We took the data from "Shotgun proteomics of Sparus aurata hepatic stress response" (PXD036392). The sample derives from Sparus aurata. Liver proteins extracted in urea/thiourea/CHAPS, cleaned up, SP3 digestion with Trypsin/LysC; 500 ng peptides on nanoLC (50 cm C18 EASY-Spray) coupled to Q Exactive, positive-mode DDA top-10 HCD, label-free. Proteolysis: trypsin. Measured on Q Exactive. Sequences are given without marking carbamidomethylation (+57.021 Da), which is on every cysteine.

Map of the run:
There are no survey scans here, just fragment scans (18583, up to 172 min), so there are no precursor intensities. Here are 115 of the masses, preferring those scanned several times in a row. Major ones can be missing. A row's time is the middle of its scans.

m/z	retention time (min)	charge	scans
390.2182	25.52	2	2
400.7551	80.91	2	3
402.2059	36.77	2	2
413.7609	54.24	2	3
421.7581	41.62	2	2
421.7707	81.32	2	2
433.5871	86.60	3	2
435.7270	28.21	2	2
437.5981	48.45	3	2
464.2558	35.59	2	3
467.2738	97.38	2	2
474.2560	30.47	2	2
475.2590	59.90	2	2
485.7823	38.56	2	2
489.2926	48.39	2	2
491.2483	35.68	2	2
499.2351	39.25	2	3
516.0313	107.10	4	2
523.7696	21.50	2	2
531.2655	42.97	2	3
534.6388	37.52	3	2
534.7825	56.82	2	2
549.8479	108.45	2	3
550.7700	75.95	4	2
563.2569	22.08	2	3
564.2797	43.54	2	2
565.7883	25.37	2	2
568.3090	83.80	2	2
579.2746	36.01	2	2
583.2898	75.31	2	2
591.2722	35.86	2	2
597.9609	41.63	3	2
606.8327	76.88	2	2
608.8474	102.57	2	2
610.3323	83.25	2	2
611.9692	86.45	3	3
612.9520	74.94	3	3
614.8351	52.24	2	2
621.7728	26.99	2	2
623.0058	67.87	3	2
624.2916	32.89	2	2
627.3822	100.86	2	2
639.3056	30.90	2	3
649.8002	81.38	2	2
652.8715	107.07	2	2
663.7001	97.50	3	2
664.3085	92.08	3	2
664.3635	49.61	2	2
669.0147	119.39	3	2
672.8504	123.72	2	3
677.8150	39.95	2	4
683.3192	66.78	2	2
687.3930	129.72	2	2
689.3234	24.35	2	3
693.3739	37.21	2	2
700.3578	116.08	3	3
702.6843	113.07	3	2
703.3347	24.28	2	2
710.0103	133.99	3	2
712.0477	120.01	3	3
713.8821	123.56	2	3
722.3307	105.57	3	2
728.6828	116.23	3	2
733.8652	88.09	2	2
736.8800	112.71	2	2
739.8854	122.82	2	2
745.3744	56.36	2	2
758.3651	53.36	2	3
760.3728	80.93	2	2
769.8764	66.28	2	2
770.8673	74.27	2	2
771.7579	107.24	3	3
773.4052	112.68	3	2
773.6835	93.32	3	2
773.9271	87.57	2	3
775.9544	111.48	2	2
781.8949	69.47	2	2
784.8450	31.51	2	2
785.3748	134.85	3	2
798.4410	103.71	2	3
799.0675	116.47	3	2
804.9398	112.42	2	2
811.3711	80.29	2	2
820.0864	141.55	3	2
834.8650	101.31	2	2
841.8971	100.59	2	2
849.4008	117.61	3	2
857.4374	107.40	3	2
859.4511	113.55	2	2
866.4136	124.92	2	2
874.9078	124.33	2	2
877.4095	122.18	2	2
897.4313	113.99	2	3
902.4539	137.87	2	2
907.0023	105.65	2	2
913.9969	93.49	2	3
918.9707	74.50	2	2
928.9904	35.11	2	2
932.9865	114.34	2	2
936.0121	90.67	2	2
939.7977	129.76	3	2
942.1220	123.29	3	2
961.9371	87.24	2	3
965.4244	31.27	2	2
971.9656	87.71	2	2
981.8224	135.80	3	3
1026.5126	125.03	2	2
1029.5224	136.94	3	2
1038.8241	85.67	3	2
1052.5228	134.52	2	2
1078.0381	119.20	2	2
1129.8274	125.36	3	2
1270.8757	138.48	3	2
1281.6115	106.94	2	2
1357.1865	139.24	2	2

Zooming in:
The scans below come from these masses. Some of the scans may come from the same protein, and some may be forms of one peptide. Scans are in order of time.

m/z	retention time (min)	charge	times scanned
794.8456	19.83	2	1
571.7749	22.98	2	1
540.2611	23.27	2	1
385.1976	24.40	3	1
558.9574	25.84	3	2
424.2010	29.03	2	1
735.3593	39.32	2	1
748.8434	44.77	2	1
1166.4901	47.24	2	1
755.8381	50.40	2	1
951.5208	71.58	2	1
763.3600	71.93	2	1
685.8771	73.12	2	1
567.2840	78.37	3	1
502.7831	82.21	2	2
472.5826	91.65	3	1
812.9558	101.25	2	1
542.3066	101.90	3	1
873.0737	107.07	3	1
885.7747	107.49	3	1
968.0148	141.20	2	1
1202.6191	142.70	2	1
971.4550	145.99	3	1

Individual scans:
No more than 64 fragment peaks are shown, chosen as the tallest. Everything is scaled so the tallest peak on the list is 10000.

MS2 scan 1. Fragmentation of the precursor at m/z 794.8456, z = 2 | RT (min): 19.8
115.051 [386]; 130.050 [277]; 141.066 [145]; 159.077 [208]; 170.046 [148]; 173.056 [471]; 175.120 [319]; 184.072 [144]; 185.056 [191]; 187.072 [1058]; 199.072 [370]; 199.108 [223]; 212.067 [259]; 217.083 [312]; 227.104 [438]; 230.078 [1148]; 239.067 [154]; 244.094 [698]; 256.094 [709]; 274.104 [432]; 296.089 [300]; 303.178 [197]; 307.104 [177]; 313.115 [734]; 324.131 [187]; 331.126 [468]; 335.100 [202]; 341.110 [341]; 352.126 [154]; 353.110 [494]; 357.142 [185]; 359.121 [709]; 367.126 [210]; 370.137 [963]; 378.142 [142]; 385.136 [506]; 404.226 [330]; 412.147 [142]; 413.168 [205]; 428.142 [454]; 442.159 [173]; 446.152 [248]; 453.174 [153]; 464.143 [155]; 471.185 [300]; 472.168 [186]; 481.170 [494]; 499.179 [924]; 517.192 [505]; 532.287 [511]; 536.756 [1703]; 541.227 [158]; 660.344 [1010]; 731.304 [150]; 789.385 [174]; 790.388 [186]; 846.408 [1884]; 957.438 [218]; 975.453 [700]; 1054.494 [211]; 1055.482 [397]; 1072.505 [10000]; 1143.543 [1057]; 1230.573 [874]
Call: DGGESAPEGEQQTQR - confident
From: Y box binding protein 1 (YBX1, A0A671TKV3)
Annotation: {"internal GG": 115.05, "internal SA-18": 141.07, "internal SA": 159.08, "b2": 173.06, "y1": 175.12, "internal GE": 187.07, "internal ES-18": 199.07, "internal PE-28": 199.11, "b3-18": 212.07, "internal ES": 217.08, "internal PE": 227.10, "b3": 230.08, "internal GGE": 244.09, "internal GES-18": 256.09, "internal GES": 274.10, "y2": 303.18, "a4": 331.13, "b4-18": 341.11, "b4": 359.12, "y3": 404.23, "internal PEGE": 413.17, "b5-18": 428.14, "b5": 446.15, "b6-18": 499.18, "b6": 517.19, "y4": 532.29, "y9^2+": 536.76, "internal PEGEQ": 541.23, "y5": 660.34, "y6": 789.39, "y7": 846.41, "y8-18": 957.44, "y8": 975.45, "y9-18": 1054.49, "y9-17": 1055.48, "y9": 1072.51, "y10": 1143.54, "y11": 1230.57}

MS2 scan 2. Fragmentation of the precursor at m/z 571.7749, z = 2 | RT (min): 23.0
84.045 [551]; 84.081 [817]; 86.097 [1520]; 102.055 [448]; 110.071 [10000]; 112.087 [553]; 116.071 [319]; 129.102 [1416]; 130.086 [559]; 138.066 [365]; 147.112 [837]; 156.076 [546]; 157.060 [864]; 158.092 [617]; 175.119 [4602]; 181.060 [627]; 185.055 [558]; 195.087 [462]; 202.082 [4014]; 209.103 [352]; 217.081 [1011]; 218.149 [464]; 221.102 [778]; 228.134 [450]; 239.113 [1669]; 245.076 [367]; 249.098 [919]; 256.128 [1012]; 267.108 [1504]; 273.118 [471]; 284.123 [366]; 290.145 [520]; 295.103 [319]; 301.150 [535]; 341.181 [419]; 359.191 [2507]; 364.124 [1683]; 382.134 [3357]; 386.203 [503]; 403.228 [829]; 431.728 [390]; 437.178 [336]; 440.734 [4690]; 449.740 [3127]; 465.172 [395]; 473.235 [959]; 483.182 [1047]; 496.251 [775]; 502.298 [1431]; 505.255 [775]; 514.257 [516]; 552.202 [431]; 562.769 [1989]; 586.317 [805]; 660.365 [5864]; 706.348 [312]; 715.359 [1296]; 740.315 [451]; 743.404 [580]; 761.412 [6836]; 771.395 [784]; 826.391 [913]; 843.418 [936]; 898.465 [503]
Call: DEHTSAVLDR - confident
From: Hemopexin (hpxa, A0A671W147)
Annotation: {"imm E-18": 84.05, "imm L/I": 86.10, "imm E": 102.06, "imm H": 110.07, "imm R-17": 112.09, "y1-17": 158.09, "y1": 175.12, "a2": 217.08, "internal HT-18": 221.10, "internal HT": 239.11, "b2": 245.08, "internal EH-18": 249.10, "internal EH": 267.11, "y2-17": 273.12, "y2": 290.15, "internal TSAV": 359.19, "b3-18": 364.12, "b3": 382.13, "y3-17": 386.20, "y3": 403.23, "y8-18^2+": 440.73, "y8^2+": 449.74, "b4-18": 465.17, "b4": 483.18, "y4": 502.30, "y9-18^2+": 505.26, "y9^2+": 514.26, "b5-18": 552.20, "p-18^2+": 562.77, "y6": 660.37, "b7": 740.32, "y7-18": 743.40, "y7": 761.41, "y8": 898.47}

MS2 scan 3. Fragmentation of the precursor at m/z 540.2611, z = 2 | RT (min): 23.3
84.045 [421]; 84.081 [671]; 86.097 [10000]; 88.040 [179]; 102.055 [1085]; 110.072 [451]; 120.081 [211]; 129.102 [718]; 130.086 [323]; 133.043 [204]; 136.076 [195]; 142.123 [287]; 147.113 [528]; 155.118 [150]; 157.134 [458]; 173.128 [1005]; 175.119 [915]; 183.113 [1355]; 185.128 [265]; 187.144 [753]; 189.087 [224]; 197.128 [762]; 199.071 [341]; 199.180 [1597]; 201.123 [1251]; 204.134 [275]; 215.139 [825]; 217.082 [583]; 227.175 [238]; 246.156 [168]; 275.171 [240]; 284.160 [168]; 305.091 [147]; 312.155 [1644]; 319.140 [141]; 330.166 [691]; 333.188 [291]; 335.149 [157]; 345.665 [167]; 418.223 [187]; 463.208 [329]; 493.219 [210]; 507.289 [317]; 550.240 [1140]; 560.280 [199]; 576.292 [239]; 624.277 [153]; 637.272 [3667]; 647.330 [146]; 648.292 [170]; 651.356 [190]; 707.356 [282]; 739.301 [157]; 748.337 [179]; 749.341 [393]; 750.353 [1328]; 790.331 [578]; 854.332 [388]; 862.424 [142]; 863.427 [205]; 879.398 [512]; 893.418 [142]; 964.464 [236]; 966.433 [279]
Call: LSEISGCSAR - confident
From: Myeloid-specific peroxidase (mpx, A0A671YI18)
Annotation: {"imm E-18": 84.05, "imm L/I": 86.10, "imm E": 102.06, "imm C(cam)": 133.04, "a2": 173.13, "y1": 175.12, "b2-18": 183.11, "internal SE-28": 189.09, "internal SE-18": 199.07, "b2": 201.12, "internal SE": 217.08, "y2": 246.16, "internal SGC": 305.09, "b3-18": 312.16, "y6^2+": 319.14, "b3": 330.17, "y3": 333.19, "y4": 493.22, "y5": 550.24, "y6": 637.27, "y7": 750.35, "y8": 879.40, "y9": 966.43}

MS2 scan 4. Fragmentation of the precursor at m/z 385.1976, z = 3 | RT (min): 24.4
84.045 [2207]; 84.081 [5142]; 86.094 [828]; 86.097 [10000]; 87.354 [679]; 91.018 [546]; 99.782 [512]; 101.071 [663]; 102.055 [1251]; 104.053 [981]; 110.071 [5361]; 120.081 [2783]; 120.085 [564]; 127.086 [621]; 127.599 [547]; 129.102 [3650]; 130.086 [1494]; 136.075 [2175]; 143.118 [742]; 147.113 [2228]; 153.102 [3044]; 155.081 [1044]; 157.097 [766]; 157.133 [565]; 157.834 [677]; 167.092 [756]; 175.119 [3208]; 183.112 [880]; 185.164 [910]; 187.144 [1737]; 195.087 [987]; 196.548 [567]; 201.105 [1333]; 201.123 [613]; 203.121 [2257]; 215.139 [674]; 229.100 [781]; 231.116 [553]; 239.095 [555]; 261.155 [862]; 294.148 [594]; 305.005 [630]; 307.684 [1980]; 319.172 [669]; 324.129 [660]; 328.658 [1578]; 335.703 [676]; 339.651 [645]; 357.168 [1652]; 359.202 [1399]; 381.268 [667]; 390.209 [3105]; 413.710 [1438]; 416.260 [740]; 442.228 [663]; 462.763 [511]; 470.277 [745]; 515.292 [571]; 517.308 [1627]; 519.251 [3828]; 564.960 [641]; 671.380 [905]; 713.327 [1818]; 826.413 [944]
Call: PMVLGHEASGR - confident
From: Sorbitol dehydrogenase (SORD, A0A671VAM2)
Annotation: {"imm E-18": 84.05, "imm L/I": 86.10, "imm E": 102.06, "imm M": 104.05, "imm H": 110.07, "y1": 175.12, "a2": 201.11, "b2": 229.10, "y3": 319.17, "internal GHE": 324.13, "y6^2+": 328.66, "y7^2+": 357.17, "y4": 390.21, "y8^2+": 413.71, "y5": 519.25, "y7": 713.33, "y8": 826.41}

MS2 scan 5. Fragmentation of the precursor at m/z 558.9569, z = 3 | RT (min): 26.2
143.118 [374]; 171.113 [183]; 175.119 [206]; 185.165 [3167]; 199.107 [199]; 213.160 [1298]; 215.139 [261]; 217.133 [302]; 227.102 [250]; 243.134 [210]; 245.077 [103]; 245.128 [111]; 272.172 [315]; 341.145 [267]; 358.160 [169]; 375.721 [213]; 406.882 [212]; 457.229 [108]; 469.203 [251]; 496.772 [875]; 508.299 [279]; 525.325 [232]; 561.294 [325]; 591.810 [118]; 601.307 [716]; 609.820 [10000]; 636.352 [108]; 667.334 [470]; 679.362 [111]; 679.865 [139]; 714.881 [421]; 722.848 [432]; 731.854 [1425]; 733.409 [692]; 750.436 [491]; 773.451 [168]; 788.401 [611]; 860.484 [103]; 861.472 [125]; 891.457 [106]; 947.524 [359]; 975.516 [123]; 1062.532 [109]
Call: VLEDPENQPQPRPR - confident
From: Methanethiol oxidase (SELENBP1, A0A671U4Y0)
Annotation: {"y1": 175.12, "a2": 185.17, "internal PE-28": 199.11, "b2": 213.16, "internal LE-28": 215.14, "internal PE": 227.10, "internal LE": 243.13, "internal ED": 245.08, "y2": 272.17, "internal PEN": 341.15, "internal LED": 358.16, "y6^2+": 375.72, "b4": 457.23, "internal PENQ": 469.20, "y8^2+": 496.77, "y4-17": 508.30, "y4": 525.33, "y9^2+": 561.29, "y10-17^2+": 601.31, "y10^2+": 609.82, "y5-17": 636.35, "y11^2+": 667.33, "y12-18^2+": 722.85, "y12^2+": 731.85, "y6-17": 733.41, "y6": 750.44, "y13^2+": 788.40, "y7-17": 861.47, "y8-17": 975.52}

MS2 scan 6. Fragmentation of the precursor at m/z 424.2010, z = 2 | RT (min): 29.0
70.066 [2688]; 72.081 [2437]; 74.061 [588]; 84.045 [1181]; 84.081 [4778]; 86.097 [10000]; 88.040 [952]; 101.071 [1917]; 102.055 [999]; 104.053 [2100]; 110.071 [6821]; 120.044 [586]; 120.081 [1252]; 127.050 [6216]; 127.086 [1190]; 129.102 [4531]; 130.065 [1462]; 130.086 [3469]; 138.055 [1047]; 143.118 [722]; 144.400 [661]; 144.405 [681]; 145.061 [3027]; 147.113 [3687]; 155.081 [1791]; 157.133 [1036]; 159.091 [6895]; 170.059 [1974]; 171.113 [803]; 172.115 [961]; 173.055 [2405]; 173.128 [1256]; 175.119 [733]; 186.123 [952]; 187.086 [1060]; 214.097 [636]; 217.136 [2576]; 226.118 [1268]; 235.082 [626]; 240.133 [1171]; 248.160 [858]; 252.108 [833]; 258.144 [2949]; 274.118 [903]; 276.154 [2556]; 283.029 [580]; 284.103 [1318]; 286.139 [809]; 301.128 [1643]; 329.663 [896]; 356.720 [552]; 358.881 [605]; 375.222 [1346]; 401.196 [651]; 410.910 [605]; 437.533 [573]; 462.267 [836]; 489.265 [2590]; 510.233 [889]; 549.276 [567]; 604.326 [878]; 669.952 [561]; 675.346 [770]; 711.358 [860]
Call: GDWNVEK - fairly confident
From: Methanethiol oxidase (SELENBP1, A0A671U4Y0)
Annotation: {"imm V": 72.08, "imm E-18": 84.05, "imm K-17": 84.08, "imm D": 88.04, "imm E": 102.06, "y1-18": 129.10, "y1-17": 130.09, "a2": 145.06, "y1": 147.11, "imm W": 159.09, "b2": 173.06, "y2-18": 258.14, "y2": 276.15, "y5-17^2+": 329.66, "y3": 375.22, "y4": 489.27, "y5": 675.35}

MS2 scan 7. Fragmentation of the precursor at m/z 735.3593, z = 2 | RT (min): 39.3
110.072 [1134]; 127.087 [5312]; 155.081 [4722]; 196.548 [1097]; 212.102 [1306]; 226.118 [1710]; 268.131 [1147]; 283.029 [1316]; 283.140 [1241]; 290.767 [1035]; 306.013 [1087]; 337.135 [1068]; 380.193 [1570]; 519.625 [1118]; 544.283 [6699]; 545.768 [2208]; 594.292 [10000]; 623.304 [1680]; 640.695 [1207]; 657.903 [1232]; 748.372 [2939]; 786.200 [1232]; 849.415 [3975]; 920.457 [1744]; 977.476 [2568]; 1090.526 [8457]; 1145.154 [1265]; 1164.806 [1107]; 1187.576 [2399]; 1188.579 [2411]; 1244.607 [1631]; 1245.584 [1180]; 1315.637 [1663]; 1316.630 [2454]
Call: GPPQKTEEEPTEK - tentative
From: Ryanodine receptor 3 (RYR3, A0A671WDA4), if the peptide is right
Annotation: {"a2": 127.09, "b2": 155.08, "b4": 380.19, "y9^2+": 545.77, "b8-18": 849.42, "y9": 1090.53, "y11": 1315.64, "y11 M+1": 1316.63}

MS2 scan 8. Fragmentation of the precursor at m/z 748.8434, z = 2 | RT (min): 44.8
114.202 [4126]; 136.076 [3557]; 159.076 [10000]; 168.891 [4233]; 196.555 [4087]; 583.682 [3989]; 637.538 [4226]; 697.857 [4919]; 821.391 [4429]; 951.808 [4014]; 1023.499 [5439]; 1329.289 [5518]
Call: TGAEDYCIQGQVR - tentative
From: Monoacylglycerol lipase ABHD6a (ABHD6a, A0A023I9D3), if the peptide is right
Annotation: {"imm Y": 136.08, "b2": 159.08, "y8": 1023.50}

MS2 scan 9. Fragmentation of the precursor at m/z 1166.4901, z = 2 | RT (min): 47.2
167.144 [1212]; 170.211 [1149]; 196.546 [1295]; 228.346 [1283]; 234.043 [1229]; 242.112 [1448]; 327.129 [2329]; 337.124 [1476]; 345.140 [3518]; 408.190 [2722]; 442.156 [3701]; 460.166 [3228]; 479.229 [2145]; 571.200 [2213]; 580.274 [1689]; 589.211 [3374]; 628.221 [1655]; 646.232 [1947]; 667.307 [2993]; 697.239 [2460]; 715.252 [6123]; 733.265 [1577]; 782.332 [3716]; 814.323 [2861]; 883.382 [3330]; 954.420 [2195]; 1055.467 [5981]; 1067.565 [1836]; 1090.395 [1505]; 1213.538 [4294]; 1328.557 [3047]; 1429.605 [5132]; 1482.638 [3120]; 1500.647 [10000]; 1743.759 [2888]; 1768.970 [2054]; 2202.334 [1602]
Call: (+42.01)-SNTDEGSVATDSATATDSTACTK - confident
From: Caspase-6 (CASP6, A0A671WS89)
Annotation: {"b3-18": 327.13, "b3": 345.14, "y3": 408.19, "b4-18": 442.16, "b4": 460.17, "y4": 479.23, "b5-18": 571.20, "y5": 580.27, "b5": 589.21, "b6-18": 628.22, "b6": 646.23, "y6": 667.31, "b7-18": 715.25, "b7": 733.27, "y7": 782.33, "b8-18": 814.32, "y8": 883.38, "y9": 954.42, "y10": 1055.47, "y12": 1213.54, "y13": 1328.56, "y14": 1429.61, "y15-18": 1482.64, "y15": 1500.65, "y18": 1743.76}

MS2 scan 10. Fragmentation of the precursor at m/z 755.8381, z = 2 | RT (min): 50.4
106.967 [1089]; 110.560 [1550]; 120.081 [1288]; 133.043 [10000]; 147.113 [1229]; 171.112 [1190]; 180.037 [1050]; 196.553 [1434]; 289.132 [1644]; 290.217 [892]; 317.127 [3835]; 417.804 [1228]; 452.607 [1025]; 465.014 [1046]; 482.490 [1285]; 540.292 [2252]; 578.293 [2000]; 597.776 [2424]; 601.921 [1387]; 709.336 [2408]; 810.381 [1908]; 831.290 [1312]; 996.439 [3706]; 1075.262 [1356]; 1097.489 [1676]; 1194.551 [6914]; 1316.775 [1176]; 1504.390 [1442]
Call: VGCPTGETMASCLK - confident
From: Carboxylic ester hydrolase (CEL, A0A671YWI1)
Annotation: {"imm C(cam)": 133.04, "y1": 147.11, "a3": 289.13, "b3": 317.13, "y5": 578.29, "y11^2+": 597.78, "y6": 709.34, "y7": 810.38, "y9": 996.44, "y10": 1097.49, "y11": 1194.55}

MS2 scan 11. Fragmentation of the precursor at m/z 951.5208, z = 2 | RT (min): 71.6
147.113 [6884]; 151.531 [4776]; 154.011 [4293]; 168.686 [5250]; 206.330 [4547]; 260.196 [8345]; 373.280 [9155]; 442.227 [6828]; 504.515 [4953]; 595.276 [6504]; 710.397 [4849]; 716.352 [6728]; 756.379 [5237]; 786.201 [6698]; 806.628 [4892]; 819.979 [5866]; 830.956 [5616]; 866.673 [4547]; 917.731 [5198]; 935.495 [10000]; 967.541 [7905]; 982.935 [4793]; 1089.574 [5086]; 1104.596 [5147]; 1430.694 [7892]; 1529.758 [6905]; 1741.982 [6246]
Call: LENRPVPEPGPDEVLLK - fairly confident
From: Sorbitol dehydrogenase (SORD, A0A671VAM2)
Annotation: {"y1": 147.11, "y2": 260.20, "y3": 373.28, "internal PGPDEV": 595.28, "b14-18^2+": 756.38, "b8": 935.50, "y9": 967.54, "b10": 1089.57, "b13": 1430.69, "b14": 1529.76}

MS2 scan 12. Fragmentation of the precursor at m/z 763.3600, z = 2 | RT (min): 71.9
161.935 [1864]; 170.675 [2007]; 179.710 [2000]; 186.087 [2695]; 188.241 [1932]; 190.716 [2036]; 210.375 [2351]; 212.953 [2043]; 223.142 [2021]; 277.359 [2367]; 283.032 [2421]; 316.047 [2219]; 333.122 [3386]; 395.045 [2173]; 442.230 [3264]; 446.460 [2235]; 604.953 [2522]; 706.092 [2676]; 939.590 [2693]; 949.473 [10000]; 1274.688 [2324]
Call: GQM(+15.99)LMPNIGYGSNK - tentative
From: 60S ribosomal protein L32 (rpl32, A0A671Y5Y9), if the peptide is right
Annotation: {"b2": 186.09, "b3": 333.12, "y9": 949.47}

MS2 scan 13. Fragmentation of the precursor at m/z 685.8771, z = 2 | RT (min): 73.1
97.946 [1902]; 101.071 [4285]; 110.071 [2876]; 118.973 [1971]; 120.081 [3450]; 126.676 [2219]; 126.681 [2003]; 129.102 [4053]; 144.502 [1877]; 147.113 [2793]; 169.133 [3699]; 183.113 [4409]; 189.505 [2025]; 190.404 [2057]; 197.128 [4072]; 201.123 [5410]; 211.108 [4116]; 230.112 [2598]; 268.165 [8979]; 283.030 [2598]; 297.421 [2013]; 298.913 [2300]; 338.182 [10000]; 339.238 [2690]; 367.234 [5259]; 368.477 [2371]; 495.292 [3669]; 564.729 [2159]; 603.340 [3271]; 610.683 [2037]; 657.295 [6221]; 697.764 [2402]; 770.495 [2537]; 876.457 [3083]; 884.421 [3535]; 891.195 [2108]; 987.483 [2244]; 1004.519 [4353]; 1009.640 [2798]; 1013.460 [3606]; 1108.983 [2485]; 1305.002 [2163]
Call: GPIVQRAMELEK - fairly confident
From: alanine transaminase (Q6K0C2)
Annotation: {"imm Q": 101.07, "y1-18": 129.10, "y1": 147.11, "b3": 268.17, "a4": 339.24, "b4": 367.23, "b5": 495.29, "y7": 876.46, "y8-17": 987.48, "y8": 1004.52}

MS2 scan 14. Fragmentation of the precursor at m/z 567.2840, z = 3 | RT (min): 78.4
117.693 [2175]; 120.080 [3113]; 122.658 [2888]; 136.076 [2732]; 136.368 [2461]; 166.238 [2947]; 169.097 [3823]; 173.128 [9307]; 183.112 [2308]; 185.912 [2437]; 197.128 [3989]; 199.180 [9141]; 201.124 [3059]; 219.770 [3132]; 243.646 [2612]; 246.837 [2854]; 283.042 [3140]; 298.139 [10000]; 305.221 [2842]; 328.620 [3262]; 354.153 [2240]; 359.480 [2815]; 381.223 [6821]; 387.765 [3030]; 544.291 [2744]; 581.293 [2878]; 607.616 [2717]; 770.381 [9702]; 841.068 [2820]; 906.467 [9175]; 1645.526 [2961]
Call: SLPAEITSMPEYPHK - fairly confident
From: DNA-(apurinic or apyrimidinic site) endonuclease (APEX1, A0A671VI81)
Annotation: {"imm Y": 136.08, "a2": 173.13, "b2-18": 183.11, "b2": 201.12, "internal PAE": 298.14, "y3": 381.22, "y4": 544.29, "y6": 770.38}

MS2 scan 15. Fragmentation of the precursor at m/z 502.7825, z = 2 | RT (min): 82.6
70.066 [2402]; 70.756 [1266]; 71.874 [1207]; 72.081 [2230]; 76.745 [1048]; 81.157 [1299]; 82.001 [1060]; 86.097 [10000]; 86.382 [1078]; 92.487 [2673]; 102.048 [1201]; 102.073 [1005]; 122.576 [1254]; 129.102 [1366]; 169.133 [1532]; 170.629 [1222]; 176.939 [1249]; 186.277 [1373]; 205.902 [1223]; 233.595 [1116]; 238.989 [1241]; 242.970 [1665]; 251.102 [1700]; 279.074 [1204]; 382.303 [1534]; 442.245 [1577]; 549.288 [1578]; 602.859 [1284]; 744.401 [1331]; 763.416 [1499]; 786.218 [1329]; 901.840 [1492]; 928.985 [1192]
Call: no reliable match

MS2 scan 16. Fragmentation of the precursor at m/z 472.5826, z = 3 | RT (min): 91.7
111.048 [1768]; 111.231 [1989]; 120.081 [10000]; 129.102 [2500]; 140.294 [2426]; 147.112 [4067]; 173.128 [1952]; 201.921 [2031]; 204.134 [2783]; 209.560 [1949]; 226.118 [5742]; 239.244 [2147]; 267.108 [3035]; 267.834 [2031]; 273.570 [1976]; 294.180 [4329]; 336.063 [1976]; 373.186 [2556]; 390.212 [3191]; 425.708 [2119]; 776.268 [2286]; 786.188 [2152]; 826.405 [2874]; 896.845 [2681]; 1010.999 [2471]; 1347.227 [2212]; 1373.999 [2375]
Call: EHPQFPSVSLFK - leaning
From: Myeloid-specific peroxidase (mpx, A0A671YI18), if the peptide is right
Annotation: {"imm F": 120.08, "y1-18": 129.10, "y1": 147.11, "y3^2+": 204.13, "b2": 267.11, "y2": 294.18, "internal PQF": 373.19}

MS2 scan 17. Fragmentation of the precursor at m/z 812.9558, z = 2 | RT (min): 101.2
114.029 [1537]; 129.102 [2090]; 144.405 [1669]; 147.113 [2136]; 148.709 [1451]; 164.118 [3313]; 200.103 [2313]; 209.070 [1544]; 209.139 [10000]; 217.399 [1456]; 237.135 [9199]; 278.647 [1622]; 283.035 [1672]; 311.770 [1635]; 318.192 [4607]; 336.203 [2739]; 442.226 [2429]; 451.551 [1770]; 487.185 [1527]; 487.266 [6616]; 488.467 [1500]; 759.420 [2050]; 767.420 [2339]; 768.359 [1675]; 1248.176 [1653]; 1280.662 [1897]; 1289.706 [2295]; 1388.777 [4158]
Call: HVVFGQVVEGLDVVK - fairly confident
From: Peptidyl-prolyl cis-trans isomerase (LOC115592636, A0A671YKH6)
Annotation: {"y1-18": 129.10, "y1": 147.11, "a2": 209.14, "b2": 237.14, "b3-18": 318.19, "b3": 336.20, "y7": 759.42, "b7": 767.42, "b12": 1280.66, "y12": 1289.71, "y13": 1388.78}

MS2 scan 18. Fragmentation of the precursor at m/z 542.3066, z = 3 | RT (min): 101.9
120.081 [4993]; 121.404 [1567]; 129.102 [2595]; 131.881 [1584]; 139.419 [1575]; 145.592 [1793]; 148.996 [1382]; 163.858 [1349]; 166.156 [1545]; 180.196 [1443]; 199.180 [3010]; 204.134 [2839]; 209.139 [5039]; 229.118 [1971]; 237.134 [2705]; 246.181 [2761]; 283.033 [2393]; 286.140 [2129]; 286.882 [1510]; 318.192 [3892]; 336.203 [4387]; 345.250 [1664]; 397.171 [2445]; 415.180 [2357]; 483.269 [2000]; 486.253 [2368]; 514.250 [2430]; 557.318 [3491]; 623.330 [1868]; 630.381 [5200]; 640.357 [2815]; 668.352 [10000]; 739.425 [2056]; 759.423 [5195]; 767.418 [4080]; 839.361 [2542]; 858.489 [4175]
Same neutral mass as scan 17, at another charge. Recurring here: scan 17's b2, b3, b7 and y7.
Call: HVVFGQVVEGLDVVK - confident
From: Peptidyl-prolyl cis-trans isomerase (LOC115592636, A0A671YKH6)
Annotation: {"imm F": 120.08, "y1-18": 129.10, "a2": 209.14, "internal VE": 229.12, "b2": 237.13, "y2": 246.18, "internal VEG": 286.14, "b3-18": 318.19, "b3": 336.20, "y3": 345.25, "internal EGLD": 415.18, "b4": 483.27, "y6": 630.38, "a6": 640.36, "b6": 668.35, "a7": 739.43, "y7": 759.42, "b7": 767.42, "y8": 858.49}

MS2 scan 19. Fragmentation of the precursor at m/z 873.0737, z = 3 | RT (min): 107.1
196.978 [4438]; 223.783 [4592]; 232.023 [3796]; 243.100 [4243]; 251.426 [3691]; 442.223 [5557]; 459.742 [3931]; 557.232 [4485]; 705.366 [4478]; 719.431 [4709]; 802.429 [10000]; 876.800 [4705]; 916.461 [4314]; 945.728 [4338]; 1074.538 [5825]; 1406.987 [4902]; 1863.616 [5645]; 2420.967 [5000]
Call: NGLDSAYSTYTSPWGTNPSQETIK - tentative
From: Carboxylic ester hydrolase (CEL, A0A671YWI1), if the peptide is right
Annotation: {"y6": 705.37, "y7": 802.43, "y8": 916.46, "y10": 1074.54}

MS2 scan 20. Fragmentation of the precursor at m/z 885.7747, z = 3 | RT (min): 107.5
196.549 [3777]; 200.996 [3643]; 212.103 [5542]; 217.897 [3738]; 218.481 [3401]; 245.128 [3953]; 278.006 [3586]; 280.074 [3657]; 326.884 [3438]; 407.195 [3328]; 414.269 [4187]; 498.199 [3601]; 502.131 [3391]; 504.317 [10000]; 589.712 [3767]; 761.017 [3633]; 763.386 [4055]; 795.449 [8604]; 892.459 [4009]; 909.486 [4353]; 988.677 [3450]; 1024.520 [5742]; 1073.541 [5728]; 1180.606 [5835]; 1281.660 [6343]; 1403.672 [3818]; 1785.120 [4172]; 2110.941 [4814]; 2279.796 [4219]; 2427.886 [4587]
Call: ATPNGYTLDEAIQTGVDNPGHPFIK - fairly confident
From: Creatine kinase U-type, mitochondrial (CKMT1A, A0A671XXI4)
Annotation: {"y4": 504.32, "y7": 795.45, "y8-17": 892.46, "y8": 909.49, "y9": 1024.52, "y11": 1180.61, "y12": 1281.66}

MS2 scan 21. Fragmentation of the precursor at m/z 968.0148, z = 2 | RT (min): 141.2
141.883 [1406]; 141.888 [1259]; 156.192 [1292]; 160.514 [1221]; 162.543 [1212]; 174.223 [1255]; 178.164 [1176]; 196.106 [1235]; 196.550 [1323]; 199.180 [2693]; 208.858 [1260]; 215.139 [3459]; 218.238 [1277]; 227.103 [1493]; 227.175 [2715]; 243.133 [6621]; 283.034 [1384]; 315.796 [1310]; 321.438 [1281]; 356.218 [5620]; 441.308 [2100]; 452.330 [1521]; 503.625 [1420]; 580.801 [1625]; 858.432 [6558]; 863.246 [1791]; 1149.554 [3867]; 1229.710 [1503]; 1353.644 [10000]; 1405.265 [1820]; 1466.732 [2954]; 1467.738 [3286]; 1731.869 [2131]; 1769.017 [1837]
Call: EILLIGFYQPNEELTR - fairly confident
From: GDP-mannose pyrophosphorylase Aa (GMPPA, A0A671XKA4)
Annotation: {"internal IL-28": 199.18, "a2": 215.14, "internal IL": 227.18, "b2": 243.13, "b3": 356.22, "y7": 858.43, "y9": 1149.55, "y11": 1353.64, "y12": 1466.73, "y12 M+1": 1467.74}

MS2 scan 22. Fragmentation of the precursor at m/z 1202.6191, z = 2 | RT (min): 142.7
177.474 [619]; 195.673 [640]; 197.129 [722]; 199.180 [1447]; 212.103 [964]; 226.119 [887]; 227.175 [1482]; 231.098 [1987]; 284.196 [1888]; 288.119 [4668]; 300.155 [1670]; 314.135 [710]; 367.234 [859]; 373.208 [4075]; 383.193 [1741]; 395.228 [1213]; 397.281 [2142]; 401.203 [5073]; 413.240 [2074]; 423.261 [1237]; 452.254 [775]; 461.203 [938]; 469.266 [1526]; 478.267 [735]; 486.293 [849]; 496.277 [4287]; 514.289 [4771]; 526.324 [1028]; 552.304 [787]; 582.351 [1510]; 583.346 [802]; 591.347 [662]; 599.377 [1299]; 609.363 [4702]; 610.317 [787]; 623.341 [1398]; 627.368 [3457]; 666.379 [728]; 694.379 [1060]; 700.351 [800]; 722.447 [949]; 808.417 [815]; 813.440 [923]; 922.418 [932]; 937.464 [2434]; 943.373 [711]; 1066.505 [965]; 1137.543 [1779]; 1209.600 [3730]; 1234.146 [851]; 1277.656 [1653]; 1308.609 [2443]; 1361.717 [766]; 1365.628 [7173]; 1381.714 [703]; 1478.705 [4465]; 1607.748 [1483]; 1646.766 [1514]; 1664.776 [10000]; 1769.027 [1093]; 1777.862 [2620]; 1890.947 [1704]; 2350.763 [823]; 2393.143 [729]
Call: TEGIILIGEIGGNAEENAAEYLK - confident
From: Succinate--CoA ligase [ADP/GDP-forming] subunit alpha, mitochondrial (SUCLG1, A0A671X1X7)
Annotation: {"internal II-28": 199.18, "internal II": 227.18, "b2": 231.10, "internal GII": 284.20, "b3": 288.12, "internal EGI": 300.16, "a4": 373.21, "b4-18": 383.19, "internal GIIL": 397.28, "b4": 401.20, "internal EGII": 413.24, "y3": 423.26, "a5": 486.29, "b5-18": 496.28, "b5": 514.29, "y4": 552.30, "a6": 599.38, "b6-18": 609.36, "y5": 623.34, "b6": 627.37, "y6": 694.38, "b7-18": 722.45, "y7": 808.42, "y8": 937.46, "y9": 1066.51, "y10": 1137.54, "y12": 1308.61, "y13": 1365.63, "y14": 1478.71, "y15": 1607.75, "y16-18": 1646.77, "y16": 1664.78, "y17": 1777.86, "y18": 1890.95}

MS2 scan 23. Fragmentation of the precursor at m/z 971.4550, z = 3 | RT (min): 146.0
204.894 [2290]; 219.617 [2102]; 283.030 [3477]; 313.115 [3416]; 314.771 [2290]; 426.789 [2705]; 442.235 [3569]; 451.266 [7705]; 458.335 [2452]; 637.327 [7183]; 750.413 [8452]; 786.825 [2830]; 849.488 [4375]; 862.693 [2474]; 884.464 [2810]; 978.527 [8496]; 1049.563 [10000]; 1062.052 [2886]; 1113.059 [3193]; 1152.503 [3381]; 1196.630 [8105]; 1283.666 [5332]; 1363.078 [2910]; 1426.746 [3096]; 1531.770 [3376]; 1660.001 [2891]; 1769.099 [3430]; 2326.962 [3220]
Call: MEQLHQDQAANDTFSFAEVIADYIR - fairly confident
From: Sorting nexin-1 (SNX1, A0A671VPE9)
Annotation: {"y3": 451.27, "y5": 637.33, "y6": 750.41, "y7": 849.49, "y8": 978.53, "y9": 1049.56, "b10": 1152.50, "y10": 1196.63, "y11": 1283.67, "y13": 1531.77}

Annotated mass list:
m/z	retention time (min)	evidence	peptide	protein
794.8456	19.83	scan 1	DGGESAPEGEQQTQR	YBX1
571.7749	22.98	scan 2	DEHTSAVLDR	hpxa
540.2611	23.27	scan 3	LSEISGCSAR	mpx
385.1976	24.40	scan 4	PMVLGHEASGR	SORD
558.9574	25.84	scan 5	VLEDPENQPQPRPR	SELENBP1
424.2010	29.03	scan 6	GDWNVEK	SELENBP1
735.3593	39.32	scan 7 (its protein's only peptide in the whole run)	GPPQKTEEEPTEK (uncertain)	RYR3, if the peptide is right (rests on one peptide)
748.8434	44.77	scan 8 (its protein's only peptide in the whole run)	TGAEDYCIQGQVR (uncertain)	ABHD6a, if the peptide is right (rests on one peptide)
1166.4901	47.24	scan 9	(+42.01)-SNTDEGSVATDSATATDSTACTK	CASP6
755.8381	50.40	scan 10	VGCPTGETMASCLK	CEL
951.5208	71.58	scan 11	LENRPVPEPGPDEVLLK	SORD
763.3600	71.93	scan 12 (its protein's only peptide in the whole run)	GQM(+15.99)LMPNIGYGSNK (uncertain)	rpl32, if the peptide is right (rests on one peptide)
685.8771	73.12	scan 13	GPIVQRAMELEK	alanine transaminase (Q6K0C2)
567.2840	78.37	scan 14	SLPAEITSMPEYPHK	APEX1
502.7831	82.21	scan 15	no label	-
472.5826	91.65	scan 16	EHPQFPSVSLFK (uncertain)	mpx, if the peptide is right
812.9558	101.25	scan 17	HVVFGQVVEGLDVVK	Peptidyl-prolyl cis-trans isomerase (A0A671YKH6)
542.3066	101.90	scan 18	HVVFGQVVEGLDVVK	Peptidyl-prolyl cis-trans isomerase (A0A671YKH6)
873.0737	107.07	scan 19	NGLDSAYSTYTSPWGTNPSQETIK (uncertain)	CEL, if the peptide is right
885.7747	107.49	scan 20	ATPNGYTLDEAIQTGVDNPGHPFIK	CKMT1A
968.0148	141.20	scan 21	EILLIGFYQPNEELTR	GMPPA
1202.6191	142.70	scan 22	TEGIILIGEIGGNAEENAAEYLK	SUCLG1
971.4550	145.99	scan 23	MEQLHQDQAANDTFSFAEVIADYIR	SNX1

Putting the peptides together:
- Scans 4 and 11: 2 peptides of Sorbitol dehydrogenase (SORD, A0A671VAM2). These scans cover residues 18-34 and 61-71 of its 354 residues.
- Scans 5 and 6: 2 peptides of Methanethiol oxidase (SELENBP1, A0A671U4Y0). These scans cover residues 284-290 and 351-364 of its 460 residues.